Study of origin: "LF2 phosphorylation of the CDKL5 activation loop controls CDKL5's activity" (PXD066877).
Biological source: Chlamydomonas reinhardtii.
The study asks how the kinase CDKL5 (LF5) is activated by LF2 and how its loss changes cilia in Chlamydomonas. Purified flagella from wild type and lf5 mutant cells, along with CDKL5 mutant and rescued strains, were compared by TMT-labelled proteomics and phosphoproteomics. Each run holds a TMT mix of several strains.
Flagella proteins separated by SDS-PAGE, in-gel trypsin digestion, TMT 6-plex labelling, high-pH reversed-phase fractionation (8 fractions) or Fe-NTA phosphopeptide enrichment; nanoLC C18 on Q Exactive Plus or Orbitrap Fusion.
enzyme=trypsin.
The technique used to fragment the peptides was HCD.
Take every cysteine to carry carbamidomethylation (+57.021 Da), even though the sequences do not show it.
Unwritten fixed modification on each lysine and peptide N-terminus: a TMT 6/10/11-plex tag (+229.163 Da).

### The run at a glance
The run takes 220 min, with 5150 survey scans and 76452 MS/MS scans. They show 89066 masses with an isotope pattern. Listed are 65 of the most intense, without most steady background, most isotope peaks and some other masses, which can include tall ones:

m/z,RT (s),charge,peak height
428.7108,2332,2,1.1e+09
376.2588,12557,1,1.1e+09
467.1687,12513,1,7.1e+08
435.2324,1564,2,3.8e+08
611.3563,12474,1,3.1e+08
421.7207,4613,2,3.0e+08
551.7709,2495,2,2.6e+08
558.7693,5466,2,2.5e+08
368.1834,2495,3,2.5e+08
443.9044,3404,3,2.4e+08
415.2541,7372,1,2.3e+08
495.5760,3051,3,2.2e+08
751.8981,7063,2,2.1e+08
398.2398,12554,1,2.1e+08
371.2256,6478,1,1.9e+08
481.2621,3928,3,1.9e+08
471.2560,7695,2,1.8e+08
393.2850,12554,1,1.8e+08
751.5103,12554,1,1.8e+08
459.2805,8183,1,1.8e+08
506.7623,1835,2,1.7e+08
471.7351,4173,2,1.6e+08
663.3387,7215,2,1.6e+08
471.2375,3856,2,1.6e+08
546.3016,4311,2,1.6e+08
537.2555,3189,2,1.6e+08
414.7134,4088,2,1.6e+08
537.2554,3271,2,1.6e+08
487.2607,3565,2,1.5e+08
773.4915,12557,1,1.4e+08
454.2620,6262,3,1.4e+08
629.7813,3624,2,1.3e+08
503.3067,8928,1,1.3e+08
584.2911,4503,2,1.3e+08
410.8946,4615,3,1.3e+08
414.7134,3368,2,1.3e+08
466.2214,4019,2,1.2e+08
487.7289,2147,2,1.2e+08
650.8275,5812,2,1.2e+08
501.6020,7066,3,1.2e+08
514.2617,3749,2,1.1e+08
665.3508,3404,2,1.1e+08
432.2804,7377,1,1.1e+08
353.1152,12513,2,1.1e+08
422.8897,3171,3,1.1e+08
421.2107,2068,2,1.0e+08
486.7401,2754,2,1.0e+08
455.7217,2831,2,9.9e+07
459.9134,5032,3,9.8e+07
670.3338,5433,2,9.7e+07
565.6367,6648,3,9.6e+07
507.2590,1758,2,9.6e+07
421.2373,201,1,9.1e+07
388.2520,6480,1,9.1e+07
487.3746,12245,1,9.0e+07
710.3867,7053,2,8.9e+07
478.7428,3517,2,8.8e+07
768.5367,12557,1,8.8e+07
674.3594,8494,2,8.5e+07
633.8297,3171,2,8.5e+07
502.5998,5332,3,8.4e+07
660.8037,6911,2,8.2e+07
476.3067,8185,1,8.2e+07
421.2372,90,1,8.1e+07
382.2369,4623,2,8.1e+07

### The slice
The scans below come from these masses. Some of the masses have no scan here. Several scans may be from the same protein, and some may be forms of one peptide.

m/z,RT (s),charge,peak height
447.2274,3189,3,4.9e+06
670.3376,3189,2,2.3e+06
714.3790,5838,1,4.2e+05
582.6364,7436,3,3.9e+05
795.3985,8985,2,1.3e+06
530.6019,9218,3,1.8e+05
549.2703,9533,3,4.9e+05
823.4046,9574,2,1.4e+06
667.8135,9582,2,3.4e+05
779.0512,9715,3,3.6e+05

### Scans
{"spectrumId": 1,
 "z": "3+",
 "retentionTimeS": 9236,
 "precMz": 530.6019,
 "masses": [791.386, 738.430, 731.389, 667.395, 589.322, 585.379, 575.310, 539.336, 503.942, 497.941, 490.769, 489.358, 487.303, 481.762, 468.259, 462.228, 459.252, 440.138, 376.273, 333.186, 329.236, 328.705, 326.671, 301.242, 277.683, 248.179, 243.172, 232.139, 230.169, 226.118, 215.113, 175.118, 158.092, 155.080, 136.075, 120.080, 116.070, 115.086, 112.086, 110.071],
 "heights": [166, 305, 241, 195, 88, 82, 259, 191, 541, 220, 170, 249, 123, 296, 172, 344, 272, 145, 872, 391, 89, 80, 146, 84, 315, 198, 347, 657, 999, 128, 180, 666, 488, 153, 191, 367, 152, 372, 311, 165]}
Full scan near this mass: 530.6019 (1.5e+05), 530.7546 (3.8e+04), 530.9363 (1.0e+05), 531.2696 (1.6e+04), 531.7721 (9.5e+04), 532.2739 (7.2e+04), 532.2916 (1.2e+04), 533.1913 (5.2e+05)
Best hit: VRS[Phospho]FSEIETGR
Chance of being right: 99%
From: Kinesin motor domain-containing protein (CHLRE_10g463026v5, A0A2K3DC11)
Peak identities: R-NH3 immonium at 112.086, F immonium at 120.080, y1-NH3 at 158.092, y1 at 175.118, y2-NH3 at 215.113, whole tag at 230.169, y2 at 232.139, b2^2 at 243.172, b3-H3PO4^2 at 277.683, a1 at 301.242, b3^2 at 326.671, b1 at 329.236, y3 at 333.186, b6-H3PO4^2 at 459.252, y4 at 462.228, prec-H3PO4^3 at 497.941, y5 at 575.310, y7 at 791.386

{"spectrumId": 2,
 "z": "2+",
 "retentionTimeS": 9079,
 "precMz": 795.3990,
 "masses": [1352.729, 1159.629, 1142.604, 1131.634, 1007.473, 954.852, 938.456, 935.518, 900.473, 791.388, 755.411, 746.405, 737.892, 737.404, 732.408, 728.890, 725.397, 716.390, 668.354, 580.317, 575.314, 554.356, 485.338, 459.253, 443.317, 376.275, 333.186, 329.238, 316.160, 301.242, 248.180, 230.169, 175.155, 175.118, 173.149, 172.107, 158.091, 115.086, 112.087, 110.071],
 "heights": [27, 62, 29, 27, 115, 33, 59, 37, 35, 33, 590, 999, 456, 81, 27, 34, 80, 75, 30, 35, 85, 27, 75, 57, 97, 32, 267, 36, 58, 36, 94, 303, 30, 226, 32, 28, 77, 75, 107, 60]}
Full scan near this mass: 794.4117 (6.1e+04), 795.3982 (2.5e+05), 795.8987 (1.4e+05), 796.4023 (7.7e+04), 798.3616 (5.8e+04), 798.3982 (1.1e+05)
Same neutral mass as scan 1, in a different charge state, but 3 min earlier. Recurring here: that scan's b1, y1, y3, y5 and y7.
Best hit: VRS[Phospho]FSEIETGR
Chance of being right: 99%
From: Kinesin motor domain-containing protein (CHLRE_10g463026v5, A0A2K3DC11)
Peak identities: R-NH3 immonium at 112.087, y1-NH3 at 158.091, y1 at 175.118, whole tag at 230.169, a1 at 301.242, y3-NH3 at 316.160, b1 at 329.238, y3 at 333.186, b6-H3PO4^2 at 459.253, b2 at 485.338, b3-H3PO4 at 554.356, y5 at 575.314, b8-H3PO4^2 at 580.317, prec-H3PO4^2 at 746.405, y7 at 791.388, y8 at 938.456, y9-H3PO4 at 1007.473, b8-H3PO4 at 1159.629

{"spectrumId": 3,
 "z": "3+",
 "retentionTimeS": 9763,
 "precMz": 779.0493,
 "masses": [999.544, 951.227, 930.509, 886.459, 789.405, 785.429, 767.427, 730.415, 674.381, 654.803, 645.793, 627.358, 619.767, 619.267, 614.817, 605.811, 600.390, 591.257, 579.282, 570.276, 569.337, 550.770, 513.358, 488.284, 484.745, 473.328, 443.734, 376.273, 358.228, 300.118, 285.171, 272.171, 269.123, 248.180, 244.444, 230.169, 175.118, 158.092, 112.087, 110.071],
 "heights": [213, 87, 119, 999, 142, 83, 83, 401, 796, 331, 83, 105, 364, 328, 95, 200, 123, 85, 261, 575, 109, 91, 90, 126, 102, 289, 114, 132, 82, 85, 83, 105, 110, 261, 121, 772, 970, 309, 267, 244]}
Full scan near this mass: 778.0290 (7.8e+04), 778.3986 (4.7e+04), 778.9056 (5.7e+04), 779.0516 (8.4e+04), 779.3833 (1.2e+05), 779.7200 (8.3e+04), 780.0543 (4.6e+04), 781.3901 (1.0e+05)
Best hit: RNS[Phospho]GGGGGGGGGGVLPDSVLAER
Chance of being right: 90%
From: Kinesin motor domain-containing protein (CHLRE_10g463026v5, A0A2K3DC11)
Peak identities: R-NH3 immonium at 112.087, y1-NH3 at 158.092, y1 at 175.118, whole tag at 230.169, b3-H3PO4^2 at 285.171, internal-PDS at 300.118, y8^2 at 443.734, b10-H3PO4^2 at 484.745, y4 at 488.284, b3-H3PO4 at 569.337, b13-H3PO4^2 at 570.276, b13^2 at 619.267, b13^2 isotope at 619.767, y6 at 674.381, y7 at 789.405, y8 at 886.459, y9 at 999.544

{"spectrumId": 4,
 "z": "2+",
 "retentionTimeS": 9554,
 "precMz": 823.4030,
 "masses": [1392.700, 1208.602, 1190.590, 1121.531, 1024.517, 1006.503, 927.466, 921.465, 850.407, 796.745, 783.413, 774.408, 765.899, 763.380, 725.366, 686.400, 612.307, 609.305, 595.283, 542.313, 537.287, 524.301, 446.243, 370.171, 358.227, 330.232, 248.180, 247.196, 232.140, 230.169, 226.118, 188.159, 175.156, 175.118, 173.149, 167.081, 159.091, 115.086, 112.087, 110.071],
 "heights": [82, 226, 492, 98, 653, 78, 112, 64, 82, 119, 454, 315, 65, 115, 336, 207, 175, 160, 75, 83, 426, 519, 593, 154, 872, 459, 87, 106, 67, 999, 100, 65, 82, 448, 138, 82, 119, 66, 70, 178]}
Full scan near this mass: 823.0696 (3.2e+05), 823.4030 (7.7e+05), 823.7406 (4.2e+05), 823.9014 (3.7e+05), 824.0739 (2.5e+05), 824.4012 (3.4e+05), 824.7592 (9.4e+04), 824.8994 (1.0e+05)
Best hit: QPS[Phospho]PPAFPQPDR
Chance of being right: 90%
From: Kinesin motor domain-containing protein (CHLRE_10g463026v5, A0A2K3DC11)
Peak identities: R-NH3 immonium at 112.087, y1 at 175.118, internal-PQ at 226.118, whole tag at 230.169, a1 at 330.232, b1 at 358.227, y3-NH3 at 370.171, b3-H3PO4 at 524.301, y5-NH3 at 595.283, y5 at 612.307, prec-H3PO4^2 at 774.408, y8 at 927.466, y9-H2O at 1006.503, y9 at 1024.517, y11-H3PO4 at 1190.590

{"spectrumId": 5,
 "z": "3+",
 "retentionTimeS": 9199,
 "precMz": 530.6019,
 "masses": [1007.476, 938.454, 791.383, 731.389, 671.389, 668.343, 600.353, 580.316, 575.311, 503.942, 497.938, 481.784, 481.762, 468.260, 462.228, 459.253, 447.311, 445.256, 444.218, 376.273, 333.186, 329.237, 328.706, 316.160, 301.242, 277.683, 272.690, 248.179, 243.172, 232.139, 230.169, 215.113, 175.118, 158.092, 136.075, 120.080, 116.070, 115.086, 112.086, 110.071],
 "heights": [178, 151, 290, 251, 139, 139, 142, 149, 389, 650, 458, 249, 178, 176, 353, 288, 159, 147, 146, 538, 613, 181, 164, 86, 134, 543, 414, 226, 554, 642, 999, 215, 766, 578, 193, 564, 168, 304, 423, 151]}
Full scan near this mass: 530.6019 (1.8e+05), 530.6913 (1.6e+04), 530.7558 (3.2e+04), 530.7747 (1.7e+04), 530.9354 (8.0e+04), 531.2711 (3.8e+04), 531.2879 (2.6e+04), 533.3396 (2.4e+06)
Same precursor as scan 1. Shared peaks include scan 1's b1, b2^2, y1, y2, y3, y4, y5 and y7.
Best hit: VRS[Phospho]FSEIETGR
Chance of being right: 99%
From: Kinesin motor domain-containing protein (CHLRE_10g463026v5, A0A2K3DC11)
Peak identities: R-NH3 immonium at 112.086, F immonium at 120.080, y1-NH3 at 158.092, y1 at 175.118, y2-NH3 at 215.113, whole tag at 230.169, y2 at 232.139, b2^2 at 243.172, b3-H3PO4^2 at 277.683, a1 at 301.242, y3-NH3 at 316.160, b1 at 329.237, y3 at 333.186, y4-H2O at 444.218, b6-H3PO4^2 at 459.253, y4 at 462.228, prec-H3PO4^3 at 497.938, y5 at 575.311, b8-H3PO4^2 at 580.316, y7 at 791.383, y8 at 938.454, y9-H3PO4 at 1007.476

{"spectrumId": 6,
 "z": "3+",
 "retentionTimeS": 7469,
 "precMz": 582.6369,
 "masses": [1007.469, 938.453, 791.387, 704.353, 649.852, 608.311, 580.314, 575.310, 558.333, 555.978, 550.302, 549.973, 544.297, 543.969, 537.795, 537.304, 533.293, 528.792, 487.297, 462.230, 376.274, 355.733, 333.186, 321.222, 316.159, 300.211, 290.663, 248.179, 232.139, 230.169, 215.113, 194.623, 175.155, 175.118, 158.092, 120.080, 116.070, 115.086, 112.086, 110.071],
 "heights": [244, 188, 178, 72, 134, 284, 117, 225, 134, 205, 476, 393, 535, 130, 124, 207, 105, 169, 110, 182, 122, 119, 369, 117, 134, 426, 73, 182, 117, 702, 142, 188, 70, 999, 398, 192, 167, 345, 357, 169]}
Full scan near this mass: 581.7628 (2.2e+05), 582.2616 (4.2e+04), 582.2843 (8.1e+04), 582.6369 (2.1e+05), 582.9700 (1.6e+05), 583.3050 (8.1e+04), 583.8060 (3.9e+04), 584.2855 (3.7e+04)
Compared with scan 1, the neutral mass is about 156.10 Da heavier. Shared peaks include scan 1's y1, y2, y3, y4, y5 and y7. Moved by the same mass, divided by the ion's charge: that scan's b2^2 to 321.222 (b3^2 here).
Best hit: RVRS[Phospho]FSEIETGR
Chance of being right: 99%
From: Kinesin motor domain-containing protein (CHLRE_10g463026v5, A0A2K3DC11)
Peak identities: R-NH3 immonium at 112.086, F immonium at 120.080, y1-NH3 at 158.092, y1 at 175.118, y2-NH3 at 215.113, whole tag at 230.169, y2 at 232.139, y3-NH3 at 316.159, b3^2 at 321.222, y3 at 333.186, b4-H3PO4^2 at 355.733, y4 at 462.230, b7-H3PO4^2 at 537.304, prec-H3PO4^3 at 549.973, prec-H3PO4^3 isotope at 550.302, y5 at 575.310, y6 at 704.353, y7 at 791.387, y8 at 938.453, y9-H3PO4 at 1007.469

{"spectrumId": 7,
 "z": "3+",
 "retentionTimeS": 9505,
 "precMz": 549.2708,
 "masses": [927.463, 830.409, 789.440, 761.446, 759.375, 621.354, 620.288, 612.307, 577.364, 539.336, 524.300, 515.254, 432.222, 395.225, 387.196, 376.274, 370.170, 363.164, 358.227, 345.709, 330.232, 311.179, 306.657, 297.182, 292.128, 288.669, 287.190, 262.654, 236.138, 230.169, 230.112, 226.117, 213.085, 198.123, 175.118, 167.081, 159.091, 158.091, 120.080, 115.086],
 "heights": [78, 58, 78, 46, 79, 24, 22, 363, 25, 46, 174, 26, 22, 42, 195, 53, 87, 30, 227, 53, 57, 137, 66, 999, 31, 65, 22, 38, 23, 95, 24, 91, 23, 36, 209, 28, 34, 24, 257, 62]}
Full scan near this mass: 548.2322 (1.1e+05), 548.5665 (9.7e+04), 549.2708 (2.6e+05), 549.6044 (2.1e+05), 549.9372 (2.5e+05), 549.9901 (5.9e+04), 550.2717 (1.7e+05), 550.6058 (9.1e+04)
Same neutral mass as scan 4, at another charge. Recurring here: that scan's b1, y1, y5 and y8.
Best hit: QPS[Phospho]PPAFPQPDR
Chance of being right: 99%
From: Kinesin motor domain-containing protein (CHLRE_10g463026v5, A0A2K3DC11)
Peak identities: F immonium at 120.080, y1-NH3 at 158.091, y1 at 175.118, internal-PQ-CO at 198.123, internal-PD at 213.085, internal-PQ at 226.117, whole tag at 230.169, y5^2 at 306.657, a1 at 330.232, b1 at 358.227, y3-NH3 at 370.170, y3 at 387.196, y4 at 515.254, b3-H3PO4 at 524.300, y5 at 612.307, b4-H3PO4 at 621.354, y6 at 759.375, b6-H3PO4 at 789.440, y7 at 830.409, y8 at 927.463

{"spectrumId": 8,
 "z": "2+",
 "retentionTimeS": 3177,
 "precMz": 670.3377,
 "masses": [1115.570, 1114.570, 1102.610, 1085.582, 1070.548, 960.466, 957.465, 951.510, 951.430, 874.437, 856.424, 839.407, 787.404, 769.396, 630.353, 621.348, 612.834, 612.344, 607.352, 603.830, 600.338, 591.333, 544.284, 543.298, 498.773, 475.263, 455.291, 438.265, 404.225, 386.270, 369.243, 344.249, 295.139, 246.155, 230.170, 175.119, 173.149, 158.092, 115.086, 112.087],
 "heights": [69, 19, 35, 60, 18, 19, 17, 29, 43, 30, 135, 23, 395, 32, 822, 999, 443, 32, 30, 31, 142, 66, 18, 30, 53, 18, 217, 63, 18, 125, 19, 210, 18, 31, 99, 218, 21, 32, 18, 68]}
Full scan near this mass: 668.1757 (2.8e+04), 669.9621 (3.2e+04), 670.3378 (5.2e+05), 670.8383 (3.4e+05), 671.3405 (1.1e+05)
Best hit: RS[Phospho]PGASAASAR
Chance of being right: 95%
From: Kinesin motor domain-containing protein (CHLRE_10g463026v5, A0A2K3DC11)
Peak identities: R-NH3 immonium at 112.087, y1-NH3 at 158.092, y1 at 175.119, whole tag at 230.170, y2 at 246.155, b1 at 386.270, y4 at 404.225, b2-H3PO4 at 455.291, y5 at 475.263, b9-H3PO4^2 at 498.773, y6-H2O at 544.284, prec-H3PO4^2 at 621.348, y9-H2O at 769.396, y9 at 787.404, y10-H3PO4 at 856.424

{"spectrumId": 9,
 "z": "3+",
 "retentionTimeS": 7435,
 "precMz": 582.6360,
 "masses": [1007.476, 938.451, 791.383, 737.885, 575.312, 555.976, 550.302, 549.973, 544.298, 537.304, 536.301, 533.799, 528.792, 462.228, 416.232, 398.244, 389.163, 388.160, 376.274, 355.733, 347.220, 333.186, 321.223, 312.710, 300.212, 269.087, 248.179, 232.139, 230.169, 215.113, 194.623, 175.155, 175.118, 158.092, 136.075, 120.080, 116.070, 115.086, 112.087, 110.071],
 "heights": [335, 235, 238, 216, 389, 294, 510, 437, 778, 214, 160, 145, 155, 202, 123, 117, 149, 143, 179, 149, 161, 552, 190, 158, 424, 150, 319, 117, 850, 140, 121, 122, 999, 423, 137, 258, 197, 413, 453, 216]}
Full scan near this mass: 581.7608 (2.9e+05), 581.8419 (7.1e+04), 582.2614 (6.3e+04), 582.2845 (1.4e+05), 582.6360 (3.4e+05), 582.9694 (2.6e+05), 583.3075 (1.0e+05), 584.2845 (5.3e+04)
Same precursor as scan 6. The peaks in common include scan 6's b3^2, y1, y2, y3, y4, y5, y7 and y8.
Best hit: RVRS[Phospho]FSEIETGR
Chance of being right: 99%
From: Kinesin motor domain-containing protein (CHLRE_10g463026v5, A0A2K3DC11)
Peak identities: R-NH3 immonium at 112.087, F immonium at 120.080, y1-NH3 at 158.092, y1 at 175.118, y2-NH3 at 215.113, whole tag at 230.169, y2 at 232.139, b3-NH3^2 at 312.710, b3^2 at 321.223, y3 at 333.186, b4-H3PO4^2 at 355.733, y4 at 462.228, b7-H3PO4^2 at 537.304, prec-H3PO4^3 at 549.973, prec-H3PO4^3 isotope at 550.302, y5 at 575.312, y7 at 791.383, y8 at 938.451, y9-H3PO4 at 1007.476

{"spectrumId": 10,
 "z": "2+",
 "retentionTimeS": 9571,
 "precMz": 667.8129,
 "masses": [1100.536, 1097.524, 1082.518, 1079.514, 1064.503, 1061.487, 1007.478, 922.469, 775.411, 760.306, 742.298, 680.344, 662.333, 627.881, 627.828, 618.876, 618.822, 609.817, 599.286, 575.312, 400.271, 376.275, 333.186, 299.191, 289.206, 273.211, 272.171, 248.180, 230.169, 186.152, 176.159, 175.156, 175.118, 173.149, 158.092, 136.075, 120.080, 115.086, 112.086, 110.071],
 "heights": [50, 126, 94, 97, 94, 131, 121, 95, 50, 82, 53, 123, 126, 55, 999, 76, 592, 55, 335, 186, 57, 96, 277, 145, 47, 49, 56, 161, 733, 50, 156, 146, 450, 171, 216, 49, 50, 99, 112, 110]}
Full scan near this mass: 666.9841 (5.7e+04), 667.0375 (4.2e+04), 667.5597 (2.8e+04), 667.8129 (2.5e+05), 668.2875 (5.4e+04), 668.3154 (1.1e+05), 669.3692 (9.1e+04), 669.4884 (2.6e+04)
Compared with scan 2, the neutral mass is about 255.17 Da lighter. Recurring here: that scan's y1, y3 and y5.
Best hit: S[Phospho]FSEIETGR
Chance of being right: 95%
From: Kinesin motor domain-containing protein (CHLRE_10g463026v5, A0A2K3DC11)
Peak identities: R-NH3 immonium at 112.086, F immonium at 120.080, y1-NH3 at 158.092, y1 at 175.118, whole tag at 230.169, y3 at 333.186, y5 at 575.312, prec-H3PO4^2 at 618.822, b4-H3PO4 at 662.333, b4-H2O at 742.298, b4 at 760.306, b5-H3PO4 at 775.411

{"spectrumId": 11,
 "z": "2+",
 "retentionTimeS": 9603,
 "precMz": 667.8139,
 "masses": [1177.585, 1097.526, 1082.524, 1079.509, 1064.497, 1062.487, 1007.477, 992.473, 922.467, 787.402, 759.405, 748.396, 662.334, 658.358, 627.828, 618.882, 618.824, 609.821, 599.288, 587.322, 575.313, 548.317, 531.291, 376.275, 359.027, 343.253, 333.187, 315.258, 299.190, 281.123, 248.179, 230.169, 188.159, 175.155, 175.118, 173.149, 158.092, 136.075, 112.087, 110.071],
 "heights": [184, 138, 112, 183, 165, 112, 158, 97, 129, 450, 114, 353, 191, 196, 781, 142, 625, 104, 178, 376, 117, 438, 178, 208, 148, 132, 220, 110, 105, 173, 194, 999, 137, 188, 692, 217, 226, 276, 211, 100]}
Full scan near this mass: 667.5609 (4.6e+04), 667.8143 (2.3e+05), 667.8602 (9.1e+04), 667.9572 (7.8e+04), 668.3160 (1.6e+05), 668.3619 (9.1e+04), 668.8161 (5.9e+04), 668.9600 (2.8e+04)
Same precursor as scan 10. The peaks in common include that scan's y1, y3 and y5.
Best hit: S[Phospho]FSEIETGR
Chance of being right: 70%
Not ruled out: SFS[Phospho]EIETGR [20%]
From: Kinesin motor domain-containing protein (CHLRE_10g463026v5, A0A2K3DC11)
Peak identities (top candidate): R-NH3 immonium at 112.087, y1-NH3 at 158.092, y1 at 175.118, whole tag at 230.169, y3 at 333.187, y5 at 575.313, prec-H3PO4^2 at 618.824, b4-H3PO4 at 662.334

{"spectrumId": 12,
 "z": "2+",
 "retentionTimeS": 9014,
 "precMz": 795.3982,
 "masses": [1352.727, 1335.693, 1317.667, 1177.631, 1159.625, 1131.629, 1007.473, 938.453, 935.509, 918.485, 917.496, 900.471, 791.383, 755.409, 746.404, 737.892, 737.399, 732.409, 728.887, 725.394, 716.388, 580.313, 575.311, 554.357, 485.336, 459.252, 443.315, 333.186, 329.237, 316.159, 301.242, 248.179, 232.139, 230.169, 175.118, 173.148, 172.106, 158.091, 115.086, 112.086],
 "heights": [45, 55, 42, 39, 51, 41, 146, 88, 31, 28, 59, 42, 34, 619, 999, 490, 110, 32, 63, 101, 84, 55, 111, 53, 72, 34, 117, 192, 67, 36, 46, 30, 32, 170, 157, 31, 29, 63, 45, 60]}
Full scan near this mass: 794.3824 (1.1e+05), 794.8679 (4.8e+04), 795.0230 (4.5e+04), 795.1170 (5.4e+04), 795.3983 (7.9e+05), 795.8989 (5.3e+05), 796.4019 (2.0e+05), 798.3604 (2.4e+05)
Same precursor as scan 2. The peaks in common include that scan's b1, b2, y1, y3, y5, y7 and y8.
Best hit: VRS[Phospho]FSEIETGR
Chance of being right: 99%
From: Kinesin motor domain-containing protein (CHLRE_10g463026v5, A0A2K3DC11)
Peak identities: R-NH3 immonium at 112.086, y1-NH3 at 158.091, y1 at 175.118, whole tag at 230.169, y2 at 232.139, a1 at 301.242, y3-NH3 at 316.159, b1 at 329.237, y3 at 333.186, b6-H3PO4^2 at 459.252, b2 at 485.336, b3-H3PO4 at 554.357, y5 at 575.311, b8-H3PO4^2 at 580.313, prec-H3PO4^2 at 746.404, y7 at 791.383, b6-H3PO4 at 917.496, y8 at 938.453, y9-H3PO4 at 1007.473, b8-H3PO4 at 1159.625

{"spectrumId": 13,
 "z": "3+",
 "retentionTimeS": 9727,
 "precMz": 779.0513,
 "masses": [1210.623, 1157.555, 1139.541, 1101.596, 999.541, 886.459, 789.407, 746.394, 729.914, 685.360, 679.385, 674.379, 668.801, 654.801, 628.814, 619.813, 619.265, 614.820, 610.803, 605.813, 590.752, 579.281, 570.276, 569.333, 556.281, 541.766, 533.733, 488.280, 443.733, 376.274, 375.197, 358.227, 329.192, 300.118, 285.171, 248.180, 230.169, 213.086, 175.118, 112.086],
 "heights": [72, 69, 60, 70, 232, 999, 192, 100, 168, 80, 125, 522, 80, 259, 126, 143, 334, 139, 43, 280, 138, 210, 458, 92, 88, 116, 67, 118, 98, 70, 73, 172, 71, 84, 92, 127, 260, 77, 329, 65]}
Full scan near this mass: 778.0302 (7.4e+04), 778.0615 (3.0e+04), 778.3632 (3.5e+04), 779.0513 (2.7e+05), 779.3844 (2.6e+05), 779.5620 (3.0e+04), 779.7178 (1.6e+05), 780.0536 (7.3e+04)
The same precursor as scan 3. Recurring here: that scan's b13^2, y1, y4, y6, y7, y8, y8^2 and y9.
Best hit: RNS[Phospho]GGGGGGGGGGVLPDSVLAER
Chance of being right: 99%
From: Kinesin motor domain-containing protein (CHLRE_10g463026v5, A0A2K3DC11)
Peak identities: R-NH3 immonium at 112.086, y1 at 175.118, internal-PD at 213.086, whole tag at 230.169, b3-H3PO4^2 at 285.171, internal-PDS at 300.118, y3 at 375.197, y8^2 at 443.733, y4 at 488.280, b10^2 at 533.733, b12-H3PO4^2 at 541.766, b3-H3PO4 at 569.333, b13-H3PO4^2 at 570.276, b12^2 at 590.752, b13^2 at 619.265, b14-H3PO4^2 at 619.813, b14^2 at 668.801, y6 at 674.379, prec-H3PO4^3 at 746.394, y7 at 789.407, y8 at 886.459, y9 at 999.541, b13-H3PO4 at 1139.541

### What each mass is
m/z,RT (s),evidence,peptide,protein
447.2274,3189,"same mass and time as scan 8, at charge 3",RS[Phospho]PGASAASAR,Kinesin motor domain-containing protein (A0A2K3DC11)
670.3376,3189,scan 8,RS[Phospho]PGASAASAR,Kinesin motor domain-containing protein (A0A2K3DC11)
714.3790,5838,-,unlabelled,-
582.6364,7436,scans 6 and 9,RVRS[Phospho]FSEIETGR,Kinesin motor domain-containing protein (A0A2K3DC11)
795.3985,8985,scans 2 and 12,VRS[Phospho]FSEIETGR,Kinesin motor domain-containing protein (A0A2K3DC11)
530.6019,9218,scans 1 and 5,VRS[Phospho]FSEIETGR,Kinesin motor domain-containing protein (A0A2K3DC11)
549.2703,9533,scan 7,QPS[Phospho]PPAFPQPDR,Kinesin motor domain-containing protein (A0A2K3DC11)
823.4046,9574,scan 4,QPS[Phospho]PPAFPQPDR,Kinesin motor domain-containing protein (A0A2K3DC11)
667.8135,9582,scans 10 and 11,S[Phospho]FSEIETGR,Kinesin motor domain-containing protein (A0A2K3DC11)
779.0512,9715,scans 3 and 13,RNS[Phospho]GGGGGGGGGGVLPDSVLAER,Kinesin motor domain-containing protein (A0A2K3DC11)

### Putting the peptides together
- Scans 1, 2, 3, 4, 5, 6, 7, 8, 9, 10, 11, 12 and 13: 6 peptides of Kinesin motor domain-containing protein (CHLRE_10g463026v5, A0A2K3DC11). These scans cover residues 672-683, 688-698, 891-902 and 1095-1117 of its 2003 residues.